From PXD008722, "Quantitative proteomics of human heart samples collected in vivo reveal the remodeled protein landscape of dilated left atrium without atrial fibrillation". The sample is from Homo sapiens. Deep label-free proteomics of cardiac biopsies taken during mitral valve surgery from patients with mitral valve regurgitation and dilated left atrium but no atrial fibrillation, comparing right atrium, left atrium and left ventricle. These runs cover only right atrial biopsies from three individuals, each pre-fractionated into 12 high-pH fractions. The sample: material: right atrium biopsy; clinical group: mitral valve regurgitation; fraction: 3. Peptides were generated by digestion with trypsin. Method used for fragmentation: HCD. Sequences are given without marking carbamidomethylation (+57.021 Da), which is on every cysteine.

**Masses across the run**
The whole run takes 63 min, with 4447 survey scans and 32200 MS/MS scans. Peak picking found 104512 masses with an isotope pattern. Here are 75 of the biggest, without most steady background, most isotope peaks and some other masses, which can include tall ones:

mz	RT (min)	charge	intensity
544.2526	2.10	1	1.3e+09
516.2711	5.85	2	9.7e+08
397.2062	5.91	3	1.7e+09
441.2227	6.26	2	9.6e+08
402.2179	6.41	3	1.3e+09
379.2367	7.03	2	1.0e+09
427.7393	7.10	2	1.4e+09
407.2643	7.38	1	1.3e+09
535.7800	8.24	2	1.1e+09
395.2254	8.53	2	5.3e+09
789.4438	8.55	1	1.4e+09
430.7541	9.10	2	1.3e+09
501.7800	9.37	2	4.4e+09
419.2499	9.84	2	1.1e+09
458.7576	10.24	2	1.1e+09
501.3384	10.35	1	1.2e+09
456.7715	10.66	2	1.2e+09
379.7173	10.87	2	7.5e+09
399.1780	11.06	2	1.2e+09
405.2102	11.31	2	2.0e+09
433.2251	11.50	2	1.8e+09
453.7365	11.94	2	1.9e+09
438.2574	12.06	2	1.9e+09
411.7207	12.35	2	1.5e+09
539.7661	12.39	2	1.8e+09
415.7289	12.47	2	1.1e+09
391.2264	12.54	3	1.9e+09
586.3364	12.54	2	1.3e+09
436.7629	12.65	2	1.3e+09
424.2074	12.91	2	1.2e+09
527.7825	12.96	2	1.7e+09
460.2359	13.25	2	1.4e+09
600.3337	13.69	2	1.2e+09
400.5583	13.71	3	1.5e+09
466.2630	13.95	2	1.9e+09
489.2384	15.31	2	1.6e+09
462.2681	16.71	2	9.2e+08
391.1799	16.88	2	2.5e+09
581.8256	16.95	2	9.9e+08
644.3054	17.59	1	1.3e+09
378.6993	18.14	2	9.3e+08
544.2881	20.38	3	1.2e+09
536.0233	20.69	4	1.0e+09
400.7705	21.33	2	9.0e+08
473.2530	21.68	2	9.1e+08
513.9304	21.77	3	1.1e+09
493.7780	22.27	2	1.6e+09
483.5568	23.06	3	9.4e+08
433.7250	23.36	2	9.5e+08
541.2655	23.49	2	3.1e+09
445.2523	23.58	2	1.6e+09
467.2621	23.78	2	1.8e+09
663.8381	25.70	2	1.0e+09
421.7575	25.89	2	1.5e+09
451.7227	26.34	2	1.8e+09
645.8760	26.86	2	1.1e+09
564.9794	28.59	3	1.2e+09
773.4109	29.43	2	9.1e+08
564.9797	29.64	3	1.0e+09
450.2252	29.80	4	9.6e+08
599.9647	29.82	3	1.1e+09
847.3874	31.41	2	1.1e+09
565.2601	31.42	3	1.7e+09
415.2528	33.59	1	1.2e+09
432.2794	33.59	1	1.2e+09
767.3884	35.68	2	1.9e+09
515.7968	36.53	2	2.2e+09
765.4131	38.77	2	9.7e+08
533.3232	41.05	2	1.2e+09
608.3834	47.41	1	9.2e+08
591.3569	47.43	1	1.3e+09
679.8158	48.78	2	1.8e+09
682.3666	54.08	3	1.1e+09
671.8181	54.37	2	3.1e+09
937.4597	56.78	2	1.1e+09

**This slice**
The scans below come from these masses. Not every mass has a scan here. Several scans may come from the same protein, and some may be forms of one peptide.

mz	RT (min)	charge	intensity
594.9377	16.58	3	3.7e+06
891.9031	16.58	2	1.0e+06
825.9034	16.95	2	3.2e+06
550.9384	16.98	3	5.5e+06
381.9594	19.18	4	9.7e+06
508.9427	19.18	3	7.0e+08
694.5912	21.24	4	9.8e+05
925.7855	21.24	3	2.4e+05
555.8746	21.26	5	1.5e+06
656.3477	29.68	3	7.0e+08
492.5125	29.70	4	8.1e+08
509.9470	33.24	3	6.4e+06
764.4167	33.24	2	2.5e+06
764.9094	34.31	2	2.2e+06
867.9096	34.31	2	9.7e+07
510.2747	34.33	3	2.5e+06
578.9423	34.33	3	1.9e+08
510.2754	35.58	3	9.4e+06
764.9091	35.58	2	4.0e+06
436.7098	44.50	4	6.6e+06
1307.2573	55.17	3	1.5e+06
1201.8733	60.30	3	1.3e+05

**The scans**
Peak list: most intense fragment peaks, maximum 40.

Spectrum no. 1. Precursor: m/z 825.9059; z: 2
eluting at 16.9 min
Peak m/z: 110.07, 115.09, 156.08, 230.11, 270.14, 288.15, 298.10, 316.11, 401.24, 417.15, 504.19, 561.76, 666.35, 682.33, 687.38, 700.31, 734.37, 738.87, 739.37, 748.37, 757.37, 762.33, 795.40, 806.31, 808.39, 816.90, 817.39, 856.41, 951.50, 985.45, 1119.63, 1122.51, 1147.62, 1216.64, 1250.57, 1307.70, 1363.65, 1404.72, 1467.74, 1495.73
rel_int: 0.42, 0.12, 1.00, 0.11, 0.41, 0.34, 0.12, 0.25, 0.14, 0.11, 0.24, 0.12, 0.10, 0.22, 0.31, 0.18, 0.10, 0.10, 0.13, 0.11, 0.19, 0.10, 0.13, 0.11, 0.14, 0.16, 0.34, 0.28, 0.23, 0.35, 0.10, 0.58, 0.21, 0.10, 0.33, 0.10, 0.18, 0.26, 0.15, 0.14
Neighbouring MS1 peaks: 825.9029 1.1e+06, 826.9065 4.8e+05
Peak annotations: -
Candidate: not identified

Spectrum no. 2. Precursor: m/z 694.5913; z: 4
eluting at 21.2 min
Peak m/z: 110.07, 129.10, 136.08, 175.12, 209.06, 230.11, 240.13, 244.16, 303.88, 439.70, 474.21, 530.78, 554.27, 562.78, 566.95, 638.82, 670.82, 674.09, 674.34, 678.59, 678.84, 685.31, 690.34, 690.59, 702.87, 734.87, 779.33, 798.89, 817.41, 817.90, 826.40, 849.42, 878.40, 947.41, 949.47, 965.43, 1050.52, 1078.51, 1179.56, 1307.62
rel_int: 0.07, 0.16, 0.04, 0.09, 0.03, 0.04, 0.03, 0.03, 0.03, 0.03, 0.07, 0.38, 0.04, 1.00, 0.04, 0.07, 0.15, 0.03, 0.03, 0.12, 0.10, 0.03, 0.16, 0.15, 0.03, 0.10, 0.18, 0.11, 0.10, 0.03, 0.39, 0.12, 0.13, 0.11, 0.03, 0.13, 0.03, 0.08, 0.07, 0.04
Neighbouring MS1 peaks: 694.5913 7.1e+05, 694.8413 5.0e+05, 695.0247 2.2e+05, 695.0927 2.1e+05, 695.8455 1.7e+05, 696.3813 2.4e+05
Peak annotations: 110.07 (imm(H)); 136.08 (imm(Y)); 175.12 (y1); 230.11 (int. TQ); 439.70 (b7++); 474.21 (b8-H2O++); 530.78 (y9-CH4SO++); 554.27 (y9-NH3++); 562.78 (y9++); 638.82 (y11-CH4SO++); 670.82 (y11++); 678.59 (prec-CH4SO++++); 678.84 (prec-CH4SO++++ isotope); 685.31 (y5); 690.34 (prec-NH3++++); 690.59 (prec-NH3++++ isotope); 702.87 (y12-CH4SO++); 734.87 (y12++); 779.33 (b6); 798.89 (y13++); 826.40 (b14++); 849.42 (y14++); 878.40 (b7); 947.41 (b8-H2O); 949.47 (y16++); 965.43 (b8); 1050.52 (a9); 1078.51 (b9); 1179.56 (b10); 1307.62 (b11)
Candidate: NRESYEVSLTQKTDPSVRPM(ox)HER
Certainty: probable
From: OCIA domain-containing protein 1 (OCIAD1, Q9NX40)

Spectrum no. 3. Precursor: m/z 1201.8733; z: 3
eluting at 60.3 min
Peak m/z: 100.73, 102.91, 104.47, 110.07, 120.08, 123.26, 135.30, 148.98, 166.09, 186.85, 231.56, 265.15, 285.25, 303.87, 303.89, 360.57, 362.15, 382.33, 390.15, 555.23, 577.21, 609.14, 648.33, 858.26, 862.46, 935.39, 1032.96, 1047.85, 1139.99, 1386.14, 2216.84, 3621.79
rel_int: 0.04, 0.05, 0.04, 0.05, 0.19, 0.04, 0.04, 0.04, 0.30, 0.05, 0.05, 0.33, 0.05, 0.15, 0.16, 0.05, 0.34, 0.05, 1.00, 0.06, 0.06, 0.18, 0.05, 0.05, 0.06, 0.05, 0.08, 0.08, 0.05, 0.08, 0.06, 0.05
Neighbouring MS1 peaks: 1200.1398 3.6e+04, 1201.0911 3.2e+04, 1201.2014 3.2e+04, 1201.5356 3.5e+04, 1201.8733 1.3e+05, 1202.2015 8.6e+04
Peak annotations: -
Candidate: no reliable match

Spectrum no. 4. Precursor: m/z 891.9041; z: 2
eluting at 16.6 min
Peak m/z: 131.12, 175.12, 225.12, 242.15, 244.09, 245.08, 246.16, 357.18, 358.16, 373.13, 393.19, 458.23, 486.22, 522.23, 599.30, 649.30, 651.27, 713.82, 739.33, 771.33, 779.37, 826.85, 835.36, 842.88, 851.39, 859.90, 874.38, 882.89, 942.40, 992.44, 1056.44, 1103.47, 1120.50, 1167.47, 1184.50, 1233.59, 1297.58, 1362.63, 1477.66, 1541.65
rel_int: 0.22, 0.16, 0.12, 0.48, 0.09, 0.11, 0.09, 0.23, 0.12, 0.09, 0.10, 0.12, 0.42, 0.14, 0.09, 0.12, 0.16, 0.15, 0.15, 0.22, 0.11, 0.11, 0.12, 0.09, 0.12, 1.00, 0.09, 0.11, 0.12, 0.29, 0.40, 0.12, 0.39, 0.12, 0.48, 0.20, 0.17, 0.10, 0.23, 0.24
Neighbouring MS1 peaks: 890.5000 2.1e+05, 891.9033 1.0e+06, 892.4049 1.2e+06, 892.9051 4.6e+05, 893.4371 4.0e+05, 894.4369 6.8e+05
Peak annotations: 175.12 (y1); 225.12 (b2-NH3); 242.15 (b2); 244.09 (int. QD); 245.08 (int. DE); 246.16 (y2); 357.18 (b3); 358.16 (int. DEI); 373.13 (int. QDE); 393.19 (y3); 486.22 (b4); 522.23 (y4); 599.30 (b5); 649.30 (y10++); 651.27 (y5); 713.82 (y11++); 739.33 (y12-CH4SO++); 771.33 (y12++); 779.37 (y6); 826.85 (y13-NH3++); 835.36 (y13++); 859.90 (prec-CH4SO++); 882.89 (prec-H2O++); 942.40 (y7); 992.44 (y8-CH4SO); 1056.44 (y8); 1120.50 (y9-CH4SO); 1167.47 (y9-NH3); 1184.50 (y9); 1233.59 (y10-CH4SO); 1297.58 (y10); 1362.63 (y11-CH4SO); 1477.66 (y12-CH4SO); 1541.65 (y12)
Candidate: LQDEIQNM(diox)KEEM(ox)AR
Certainty: probable
From: Vimentin (VIM, P08670)

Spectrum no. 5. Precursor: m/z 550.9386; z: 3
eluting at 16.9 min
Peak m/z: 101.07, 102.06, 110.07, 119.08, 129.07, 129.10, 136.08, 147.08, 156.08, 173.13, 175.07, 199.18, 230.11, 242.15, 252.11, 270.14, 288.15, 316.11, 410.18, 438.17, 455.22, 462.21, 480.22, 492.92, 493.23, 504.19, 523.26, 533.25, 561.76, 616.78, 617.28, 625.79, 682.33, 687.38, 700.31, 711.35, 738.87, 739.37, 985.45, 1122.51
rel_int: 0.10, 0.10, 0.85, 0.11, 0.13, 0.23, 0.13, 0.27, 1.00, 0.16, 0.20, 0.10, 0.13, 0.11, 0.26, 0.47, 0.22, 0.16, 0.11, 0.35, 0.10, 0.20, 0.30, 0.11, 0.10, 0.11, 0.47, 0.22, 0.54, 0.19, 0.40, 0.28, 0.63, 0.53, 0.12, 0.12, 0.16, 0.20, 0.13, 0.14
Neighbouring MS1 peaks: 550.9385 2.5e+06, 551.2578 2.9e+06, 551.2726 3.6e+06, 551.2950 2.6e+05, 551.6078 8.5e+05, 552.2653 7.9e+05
Peak annotations: 101.07 (imm(Q)); 136.08 (imm(Y)); 230.11 (b2); 687.38 (y7); 711.35 (y13++)
Candidate: TQAYQ(deam)DQKPGTSGLR
Certainty: outside chance
Close rivals: TQAYQDQ(deam)KPGTSGLR - outside chance
Positional isomers that this scan does not fully resolve.
From: Phosphoglucomutase-1 (PGM1, P36871), if the peptide is right

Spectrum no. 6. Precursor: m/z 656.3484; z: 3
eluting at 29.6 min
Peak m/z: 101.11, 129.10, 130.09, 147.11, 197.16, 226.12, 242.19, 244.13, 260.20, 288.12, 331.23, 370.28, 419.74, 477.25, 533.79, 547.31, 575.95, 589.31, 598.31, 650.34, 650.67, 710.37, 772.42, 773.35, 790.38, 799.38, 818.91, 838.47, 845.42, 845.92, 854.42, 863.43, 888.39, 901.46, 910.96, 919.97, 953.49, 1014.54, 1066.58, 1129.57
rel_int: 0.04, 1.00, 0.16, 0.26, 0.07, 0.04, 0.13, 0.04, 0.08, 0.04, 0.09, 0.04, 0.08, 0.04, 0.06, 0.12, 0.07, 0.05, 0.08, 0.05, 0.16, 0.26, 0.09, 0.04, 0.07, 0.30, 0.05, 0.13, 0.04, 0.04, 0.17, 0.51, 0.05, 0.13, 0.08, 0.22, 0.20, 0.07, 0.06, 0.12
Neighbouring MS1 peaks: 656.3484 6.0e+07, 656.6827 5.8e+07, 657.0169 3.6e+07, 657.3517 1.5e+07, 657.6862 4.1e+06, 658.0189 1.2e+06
Peak annotations: 101.11 (a1); 129.10 (y1-H2O); 130.09 (y1-NH3); 147.11 (y1); 242.19 (y2-H2O); 260.20 (y2); 477.25 (y9++); 533.79 (y10++); 650.34 (prec-H2O+++); 650.67 (prec-NH3+++); 845.42 (b15-H2O++); 845.92 (b15-NH3++); 854.42 (b15++); 901.46 (b7); 910.96 (b16++); 919.97 (y16++); 953.49 (y9); 1014.54 (b8); 1066.58 (y10)
Candidate: KQ(deam)WLKESISDVGFGMLK
Certainty: uncertain
Close rivals: KIETLKETTNSM(ox)VESIK - outside chance
Different peptides fit this precursor.
From: Alkyldihydroxyacetonephosphate synthase, peroxisomal (AGPS, O00116), if the peptide is right

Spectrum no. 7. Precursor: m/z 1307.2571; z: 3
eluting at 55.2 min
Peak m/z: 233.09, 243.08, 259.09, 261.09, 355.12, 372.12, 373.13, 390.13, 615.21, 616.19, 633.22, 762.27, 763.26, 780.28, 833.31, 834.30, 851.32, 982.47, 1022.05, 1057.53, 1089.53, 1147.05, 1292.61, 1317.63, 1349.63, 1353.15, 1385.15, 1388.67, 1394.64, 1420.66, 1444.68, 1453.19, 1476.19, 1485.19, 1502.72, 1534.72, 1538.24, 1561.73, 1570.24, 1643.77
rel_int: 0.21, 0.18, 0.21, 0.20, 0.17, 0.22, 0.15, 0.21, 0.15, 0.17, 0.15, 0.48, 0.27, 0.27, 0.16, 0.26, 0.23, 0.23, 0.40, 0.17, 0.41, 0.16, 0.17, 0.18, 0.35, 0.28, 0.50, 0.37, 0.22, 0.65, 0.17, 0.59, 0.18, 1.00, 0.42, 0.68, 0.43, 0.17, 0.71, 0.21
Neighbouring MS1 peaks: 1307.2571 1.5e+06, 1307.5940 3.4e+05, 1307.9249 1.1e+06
Peak annotations: 233.09 (a2); 243.08 (b2-H2O); 259.09 (int. EE); 261.09 (b2); 355.12 (int. EEN-H2O); 372.12 (b3-H2O); 373.13 (int. EEN); 390.13 (b3); 615.21 (b5-H2O); 616.19 (b5-NH3); 633.22 (b5); 762.27 (b6-H2O); 763.26 (b6-NH3); 780.28 (b6); 833.31 (b7-H2O); 834.30 (b7-NH3); 851.32 (b7); 982.47 (y16++); 1057.53 (y18-CH4SO++); 1089.53 (y18++); 1147.05 (y19++); 1292.61 (y21++); 1317.63 (y22-CH4SO++); 1349.63 (y22++); 1353.15 (y23-CH4SO++); 1385.15 (y23++); 1388.67 (y24-CH4SO++); 1394.64 (y11); 1420.66 (y24++); 1453.19 (y25-CH4SO++); 1476.19 (y25-H2O++); 1485.19 (y25++); 1502.72 (y26-CH4SO++); 1534.72 (y26++); 1538.24 (y27-CH4SO++); 1561.73 (y27-NH3++); 1570.24 (y27++); 1643.77 (y28++)
Candidate: EMEENFAVEAANYQDTIGRLQDEIQNM(ox)KEEMAR via the M+1 peak
Certainty: uncertain
Close rivals: EMEENFAVEAANYQDTIGRLQDEIQNMKEEM(ox)AR via the M+1 peak - outside chance
Positional isomers that this scan does not fully resolve.
From: Vimentin (VIM, P08670)

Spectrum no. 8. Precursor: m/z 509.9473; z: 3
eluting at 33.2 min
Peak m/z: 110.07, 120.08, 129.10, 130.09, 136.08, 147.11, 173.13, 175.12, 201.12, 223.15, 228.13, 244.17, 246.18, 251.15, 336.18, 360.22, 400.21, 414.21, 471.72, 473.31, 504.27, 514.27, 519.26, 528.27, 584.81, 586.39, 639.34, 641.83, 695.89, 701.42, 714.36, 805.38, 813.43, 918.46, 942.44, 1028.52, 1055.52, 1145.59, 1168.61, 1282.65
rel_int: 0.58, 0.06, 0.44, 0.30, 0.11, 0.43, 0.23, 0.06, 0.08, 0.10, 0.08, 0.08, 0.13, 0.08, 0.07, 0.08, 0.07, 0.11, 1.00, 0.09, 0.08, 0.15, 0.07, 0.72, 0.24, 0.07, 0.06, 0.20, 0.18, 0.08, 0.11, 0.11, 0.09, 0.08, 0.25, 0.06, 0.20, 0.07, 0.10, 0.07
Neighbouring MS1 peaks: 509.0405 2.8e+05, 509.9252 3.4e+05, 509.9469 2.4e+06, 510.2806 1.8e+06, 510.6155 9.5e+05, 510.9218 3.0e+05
Peak annotations: 110.07 (imm(H)); 129.10 (y1-H2O); 130.09 (y1-NH3); 136.08 (imm(Y)); 147.11 (y1); 223.15 (a2); 228.13 (int. LN); 246.18 (y2); 251.15 (b2); 360.22 (y3); 414.21 (b6++); 471.72 (b7++); 473.31 (y4); 504.27 (prec-NH3+++); 519.26 (b4-NH3); 528.27 (b8++); 584.81 (b9++); 586.39 (y5); 639.34 (y10++); 641.83 (b10++); 695.89 (y11++); 701.42 (y6); 942.44 (b7); 1055.52 (b8); 1168.61 (b9); 1282.65 (b10)
Candidate: HLREYQDLLNVK
Certainty: secure
From: Vimentin (VIM, P08670) (or a close relative)

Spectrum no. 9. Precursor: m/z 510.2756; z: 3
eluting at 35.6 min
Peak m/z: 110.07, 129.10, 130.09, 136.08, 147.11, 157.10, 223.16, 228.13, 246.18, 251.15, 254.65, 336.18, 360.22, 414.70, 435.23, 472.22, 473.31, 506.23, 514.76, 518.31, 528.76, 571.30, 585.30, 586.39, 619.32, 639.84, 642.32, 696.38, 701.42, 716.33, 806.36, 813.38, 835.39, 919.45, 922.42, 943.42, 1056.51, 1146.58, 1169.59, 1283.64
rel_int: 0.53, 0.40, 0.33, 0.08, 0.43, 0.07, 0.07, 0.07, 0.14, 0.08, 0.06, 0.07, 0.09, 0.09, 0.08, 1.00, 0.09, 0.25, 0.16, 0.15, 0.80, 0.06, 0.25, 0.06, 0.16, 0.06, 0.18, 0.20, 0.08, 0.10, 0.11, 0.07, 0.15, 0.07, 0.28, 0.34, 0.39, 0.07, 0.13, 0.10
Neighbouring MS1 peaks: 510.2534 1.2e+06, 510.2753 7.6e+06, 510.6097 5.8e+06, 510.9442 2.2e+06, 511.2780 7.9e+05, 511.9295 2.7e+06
Against scan 8, this peptide measures about 0.98 Da heavier. The peaks in common include scan 8's b2, y1, y2, y3, y4, y5 and y6. Shifted by that mass, divided by the ion's charge: scan 8's b6++ to 414.70, b7 to 943.42, b7++ to 472.22, b8 to 1056.51, b8++ to 528.76.
Peak annotations: 110.07 (imm(H)); 129.10 (y1-H2O); 130.09 (y1-NH3); 136.08 (imm(Y)); 147.11 (y1); 223.16 (a2); 228.13 (int. LN); 246.18 (y2); 251.15 (b2); 360.22 (y3); 414.70 (b6++); 472.22 (b7++); 473.31 (y4); 528.76 (b8++); 585.30 (b9++); 586.39 (y5); 639.84 (y10++); 642.32 (b10++); 696.38 (y11++); 701.42 (y6); 943.42 (b7); 1056.51 (b8); 1169.59 (b9); 1283.64 (b10)
Candidate: HLREYQ(deam)DLLNVK
Certainty: probable
From: Vimentin (VIM, P08670) (or a close relative)

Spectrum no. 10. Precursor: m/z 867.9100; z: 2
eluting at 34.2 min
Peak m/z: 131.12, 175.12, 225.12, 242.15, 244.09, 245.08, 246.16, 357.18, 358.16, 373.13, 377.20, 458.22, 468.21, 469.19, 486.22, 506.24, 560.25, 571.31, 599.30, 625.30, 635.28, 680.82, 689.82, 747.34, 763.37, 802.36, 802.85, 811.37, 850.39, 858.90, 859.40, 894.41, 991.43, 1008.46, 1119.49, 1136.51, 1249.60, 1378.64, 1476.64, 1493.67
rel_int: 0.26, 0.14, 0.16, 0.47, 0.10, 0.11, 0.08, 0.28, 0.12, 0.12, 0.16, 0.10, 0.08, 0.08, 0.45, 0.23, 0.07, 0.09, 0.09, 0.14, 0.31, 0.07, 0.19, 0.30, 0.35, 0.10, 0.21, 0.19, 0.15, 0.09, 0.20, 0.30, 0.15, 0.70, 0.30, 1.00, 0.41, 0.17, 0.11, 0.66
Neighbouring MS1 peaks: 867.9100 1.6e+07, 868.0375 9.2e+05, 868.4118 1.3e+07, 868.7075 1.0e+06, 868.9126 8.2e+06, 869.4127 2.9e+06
Relative to scan 4, this peptide measures about 47.99 Da lighter. Shared peaks include scan 4's b2, b3, b4, b5, y1 and y2. Moved by the same mass, divided by the ion's charge: that scan's y7 to 894.41, y8 to 1008.46, y9 to 1136.51, y10 to 1249.60, y10++ to 625.30.
Peak annotations: 175.12 (y1); 225.12 (b2-NH3); 242.15 (b2); 244.09 (int. QD); 245.08 (int. DE); 246.16 (y2); 357.18 (b3); 358.16 (int. DEI); 373.13 (int. QDE); 377.20 (y3); 458.22 (a4); 468.21 (b4-H2O); 469.19 (b4-NH3); 486.22 (b4); 506.24 (y4); 560.25 (y9-NH3++); 571.31 (a5); 599.30 (b5); 625.30 (y10++); 635.28 (y5); 680.82 (y11-H2O++); 689.82 (y11++); 747.34 (y12++); 763.37 (y6); 802.36 (y13-H2O++); 802.85 (y13-NH3++); 811.37 (y13++); 858.90 (prec-H2O++); 859.40 (prec-NH3++); 894.41 (y7); 991.43 (y8-NH3); 1008.46 (y8); 1119.49 (y9-NH3); 1136.51 (y9); 1249.60 (y10); 1378.64 (y11); 1476.64 (y12-NH3); 1493.67 (y12)
Candidate: LQDEIQNMKEEMAR
Certainty: secure
From: Vimentin (VIM, P08670)

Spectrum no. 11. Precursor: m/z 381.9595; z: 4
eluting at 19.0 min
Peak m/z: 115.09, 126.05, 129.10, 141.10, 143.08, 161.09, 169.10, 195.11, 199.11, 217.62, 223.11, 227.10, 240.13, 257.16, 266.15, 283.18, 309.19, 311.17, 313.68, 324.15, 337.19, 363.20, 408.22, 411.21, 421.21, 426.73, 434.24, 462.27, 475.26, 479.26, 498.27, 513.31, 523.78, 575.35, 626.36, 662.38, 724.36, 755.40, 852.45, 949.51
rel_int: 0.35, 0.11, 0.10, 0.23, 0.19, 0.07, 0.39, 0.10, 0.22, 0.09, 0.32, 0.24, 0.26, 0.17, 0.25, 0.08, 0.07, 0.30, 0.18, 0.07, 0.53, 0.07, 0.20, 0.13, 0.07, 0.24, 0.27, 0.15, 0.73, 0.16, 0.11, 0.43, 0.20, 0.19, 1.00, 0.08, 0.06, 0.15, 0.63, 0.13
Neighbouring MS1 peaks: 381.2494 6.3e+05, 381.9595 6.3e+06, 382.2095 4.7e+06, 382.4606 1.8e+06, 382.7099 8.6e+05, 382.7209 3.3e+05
Peak annotations: 115.09 (a2); 129.10 (y1-H2O); 141.10 (int. AP-CO); 143.08 (b2); 169.10 (int. AP); 195.11 (int. PP); 199.11 (int. PE-CO); 227.10 (int. PE); 240.13 (b3); 266.15 (int. PAP); 283.18 (a4); 311.17 (b4); 313.68 (y5++); 324.15 (int. PPE); 337.19 (int. APAP); 363.20 (int. PAPP); 408.22 (b5); 421.21 (int. PPPE); 426.73 (y7++); 434.24 (int. PAPAP); 475.26 (y8++); 479.26 (b6); 523.78 (y9++); 626.36 (y5); 755.40 (y6); 852.45 (y7); 949.51 (y8)
Candidate: AAPAPAPPPEPERPK
Certainty: secure
From: Myosin light chain 3 (MYL3, P08590)

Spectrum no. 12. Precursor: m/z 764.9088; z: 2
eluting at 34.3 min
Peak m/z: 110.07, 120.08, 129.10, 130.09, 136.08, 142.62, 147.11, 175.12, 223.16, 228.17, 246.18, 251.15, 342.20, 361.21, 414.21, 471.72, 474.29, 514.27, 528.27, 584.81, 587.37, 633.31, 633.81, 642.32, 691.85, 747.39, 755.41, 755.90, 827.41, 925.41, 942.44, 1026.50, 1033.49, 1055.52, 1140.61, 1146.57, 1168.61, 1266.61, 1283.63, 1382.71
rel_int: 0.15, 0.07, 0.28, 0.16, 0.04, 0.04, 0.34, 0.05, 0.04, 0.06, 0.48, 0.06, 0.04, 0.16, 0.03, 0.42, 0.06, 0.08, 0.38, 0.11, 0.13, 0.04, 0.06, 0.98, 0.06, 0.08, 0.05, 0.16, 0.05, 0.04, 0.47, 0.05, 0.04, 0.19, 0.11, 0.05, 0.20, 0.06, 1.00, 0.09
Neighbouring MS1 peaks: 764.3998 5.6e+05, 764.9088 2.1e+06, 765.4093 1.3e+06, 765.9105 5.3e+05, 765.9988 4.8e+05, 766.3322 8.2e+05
Same neutral mass as scan 9, at another charge. A modification may sit on another residue here, which would move the fragments between the two sites. Shared peaks include scan 9's b2, b10, b10++, y1 and y2.
Peak annotations: 110.07 (imm(H)); 129.10 (y1-H2O); 130.09 (y1-NH3); 136.08 (imm(Y)); 147.11 (y1); 223.16 (a2); 228.17 (y2-H2O); 246.18 (y2); 251.15 (b2); 342.20 (int. DLL); 361.21 (y3); 414.21 (b6++); 471.72 (b7++); 474.29 (y4); 528.27 (b8++); 584.81 (b9++); 587.37 (y5); 633.31 (b10-H2O++); 633.81 (b10-NH3++); 642.32 (b10++); 691.85 (b11++); 755.90 (prec-H2O++); 827.41 (b6); 925.41 (b7-NH3); 942.44 (b7); 1055.52 (b8); 1140.61 (a9); 1168.61 (b9); 1266.61 (b10-NH3); 1283.63 (b10); 1382.71 (b11)
Candidate: HLREYQDLLN(deam)VK
Certainty: secure
From: Vimentin (VIM, P08670) (or a close relative)

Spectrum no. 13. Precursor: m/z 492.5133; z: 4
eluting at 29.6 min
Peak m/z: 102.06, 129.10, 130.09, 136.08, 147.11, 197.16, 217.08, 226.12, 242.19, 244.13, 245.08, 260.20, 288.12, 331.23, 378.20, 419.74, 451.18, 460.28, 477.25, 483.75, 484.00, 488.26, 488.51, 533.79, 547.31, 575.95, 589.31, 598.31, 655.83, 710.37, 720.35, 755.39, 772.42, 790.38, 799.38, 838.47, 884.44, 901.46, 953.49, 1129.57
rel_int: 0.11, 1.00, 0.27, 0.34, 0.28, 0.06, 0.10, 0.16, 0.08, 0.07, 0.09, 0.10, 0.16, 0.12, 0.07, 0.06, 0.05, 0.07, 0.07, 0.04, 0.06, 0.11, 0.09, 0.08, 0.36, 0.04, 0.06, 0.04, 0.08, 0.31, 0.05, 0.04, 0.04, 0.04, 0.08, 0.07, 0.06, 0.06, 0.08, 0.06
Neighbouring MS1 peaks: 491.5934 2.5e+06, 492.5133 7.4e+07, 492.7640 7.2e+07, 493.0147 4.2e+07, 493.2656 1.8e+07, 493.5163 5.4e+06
Peak annotations: 102.06 (imm(E)); 129.10 (y1-H2O); 130.09 (y1-NH3); 147.11 (y1); 242.19 (y2-H2O); 260.20 (y2); 477.25 (y9++); 488.26 (prec-NH3++++); 488.51 (prec-NH3++++ isotope); 533.79 (y10++); 884.44 (b7-NH3); 901.46 (b7); 953.49 (y9)
Candidate: KQ(deam)WLKESISDVGFGMLK
Certainty: uncertain
Close rivals: MAEAELHKERLQAIAEK - outside chance
Different peptides fit this precursor.
From: Alkyldihydroxyacetonephosphate synthase, peroxisomal (AGPS, O00116), if the peptide is right

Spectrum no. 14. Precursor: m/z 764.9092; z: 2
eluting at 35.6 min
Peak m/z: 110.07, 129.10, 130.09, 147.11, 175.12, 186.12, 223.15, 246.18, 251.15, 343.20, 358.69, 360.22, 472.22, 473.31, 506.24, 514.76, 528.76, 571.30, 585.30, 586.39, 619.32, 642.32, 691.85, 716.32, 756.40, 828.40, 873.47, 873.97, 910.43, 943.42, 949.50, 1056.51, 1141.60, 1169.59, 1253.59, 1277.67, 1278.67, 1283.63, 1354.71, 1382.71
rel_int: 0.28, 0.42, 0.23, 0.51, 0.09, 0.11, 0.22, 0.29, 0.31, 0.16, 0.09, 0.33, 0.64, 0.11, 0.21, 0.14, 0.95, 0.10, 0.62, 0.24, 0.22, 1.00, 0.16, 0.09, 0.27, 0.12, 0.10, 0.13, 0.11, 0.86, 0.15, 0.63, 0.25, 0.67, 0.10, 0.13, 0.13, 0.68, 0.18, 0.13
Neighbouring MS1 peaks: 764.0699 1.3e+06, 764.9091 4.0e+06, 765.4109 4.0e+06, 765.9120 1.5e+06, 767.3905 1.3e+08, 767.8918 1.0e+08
The same precursor as scan 12. A modification may sit on another residue here, which would move the fragments between the two sites. Shared peaks include scan 12's b2, b10, b10++, b11, b11++, y1 and y2.
Peak annotations: 110.07 (imm(H)); 129.10 (y1-H2O); 130.09 (y1-NH3); 147.11 (y1); 223.15 (a2); 246.18 (y2); 251.15 (b2); 343.20 (y3-NH3); 360.22 (y3); 472.22 (b7++); 473.31 (y4); 528.76 (b8++); 585.30 (b9++); 586.39 (y5); 642.32 (b10++); 691.85 (b11++); 756.40 (prec-NH3++); 828.40 (b6); 943.42 (b7); 1056.51 (b8); 1141.60 (a9); 1169.59 (b9); 1278.67 (y10); 1283.63 (b10); 1354.71 (a11); 1382.71 (b11)
Candidate: HLREYQ(deam)DLLNVK
Certainty: probable
From: Vimentin (VIM, P08670) (or a close relative)

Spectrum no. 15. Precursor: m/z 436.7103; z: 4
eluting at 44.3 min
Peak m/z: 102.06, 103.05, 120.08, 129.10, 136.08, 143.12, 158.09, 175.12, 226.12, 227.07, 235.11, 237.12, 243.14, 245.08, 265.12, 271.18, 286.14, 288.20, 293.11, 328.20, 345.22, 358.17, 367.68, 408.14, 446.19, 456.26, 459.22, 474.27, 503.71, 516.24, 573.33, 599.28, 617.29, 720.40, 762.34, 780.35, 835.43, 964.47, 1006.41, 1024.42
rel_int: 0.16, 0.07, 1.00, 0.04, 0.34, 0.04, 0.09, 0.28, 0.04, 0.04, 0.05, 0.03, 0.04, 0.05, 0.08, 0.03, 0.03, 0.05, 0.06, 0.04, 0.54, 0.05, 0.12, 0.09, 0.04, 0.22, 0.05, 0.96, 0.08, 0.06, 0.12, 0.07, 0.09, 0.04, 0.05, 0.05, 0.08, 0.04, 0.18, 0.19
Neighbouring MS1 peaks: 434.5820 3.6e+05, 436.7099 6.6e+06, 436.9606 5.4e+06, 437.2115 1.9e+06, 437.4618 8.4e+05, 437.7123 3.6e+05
Peak annotations: 102.06 (imm(E)); 120.08 (imm(F)); 136.08 (imm(Y)); 158.09 (y1-NH3); 175.12 (y1); 226.12 (b2-NH3); 227.07 (int. ED-H2O); 237.12 (int. TY-CO); 243.14 (b2); 245.08 (int. ED); 265.12 (int. TY); 271.18 (y2-NH3); 288.20 (y2); 293.11 (int. YE); 328.20 (y3-NH3); 345.22 (y3); 358.17 (b3); 408.14 (int. YED); 446.19 (b8-H2O++); 456.26 (y4-H2O); 459.22 (b4); 474.27 (y4); 503.71 (b9-H2O++); 516.24 (b5); 573.33 (y5); 599.28 (b6-H2O); 617.29 (b6); 720.40 (y6); 762.34 (b7-H2O); 780.35 (b7); 835.43 (y7); 964.47 (y8); 1006.41 (b9-H2O); 1024.42 (b9)
Candidate: NKDTGTYEDFVEGLR
Certainty: secure
From: Myosin light chain 3 (MYL3, P08590)

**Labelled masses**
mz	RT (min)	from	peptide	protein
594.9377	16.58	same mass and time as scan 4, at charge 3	LQDEIQNM(diox)KEEM(ox)AR	VIM
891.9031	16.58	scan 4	LQDEIQNM(diox)KEEM(ox)AR	VIM
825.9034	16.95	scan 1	no label	-
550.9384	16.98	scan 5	TQAYQ(deam)DQKPGTSGLR (only a guess)	PGM1, if the peptide is right
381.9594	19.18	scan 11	AAPAPAPPPEPERPK	MYL3
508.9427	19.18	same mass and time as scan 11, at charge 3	AAPAPAPPPEPERPK	MYL3
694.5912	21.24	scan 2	NRESYEVSLTQKTDPSVRPM(ox)HER	OCIAD1
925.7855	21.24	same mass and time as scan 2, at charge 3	NRESYEVSLTQKTDPSVRPM(ox)HER	OCIAD1
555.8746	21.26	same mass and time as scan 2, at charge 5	NRESYEVSLTQKTDPSVRPM(ox)HER	OCIAD1
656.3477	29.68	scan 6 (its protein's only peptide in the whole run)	KQ(deam)WLKESISDVGFGMLK (uncertain)	AGPS, if the peptide is right (rests on one peptide)
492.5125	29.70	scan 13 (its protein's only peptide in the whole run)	KQ(deam)WLKESISDVGFGMLK (uncertain)	AGPS, if the peptide is right (rests on one peptide)
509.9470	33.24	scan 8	HLREYQDLLNVK	VIM (or a close relative)
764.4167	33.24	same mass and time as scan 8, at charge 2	HLREYQDLLNVK	VIM (or a close relative)
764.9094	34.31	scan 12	HLREYQDLLN(deam)VK	VIM (or a close relative)
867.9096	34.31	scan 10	LQDEIQNMKEEMAR	VIM
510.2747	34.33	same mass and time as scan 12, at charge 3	HLREYQDLLN(deam)VK	VIM (or a close relative)
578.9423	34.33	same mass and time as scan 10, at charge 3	LQDEIQNMKEEMAR	VIM
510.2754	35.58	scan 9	HLREYQ(deam)DLLNVK	VIM (or a close relative)
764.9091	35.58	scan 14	HLREYQ(deam)DLLNVK	VIM (or a close relative)
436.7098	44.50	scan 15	NKDTGTYEDFVEGLR	MYL3
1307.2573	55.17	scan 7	EMEENFAVEAANYQDTIGRLQDEIQNM(ox)KEEMAR via the M+1 peak (site uncertain)	VIM
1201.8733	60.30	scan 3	no label	-

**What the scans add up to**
- Scans 4, 7, 8, 9, 10, 12 and 14: 3 peptides of Vimentin (VIM, P08670). These scans cover residues 346-390 of its 466 residues. 1 of the peptides could also come from a close relative.
- Scans 11 and 15: 2 peptides of Myosin light chain 3 (MYL3, P08590). These scans cover residues 19-33 and 124-138 of its 195 residues.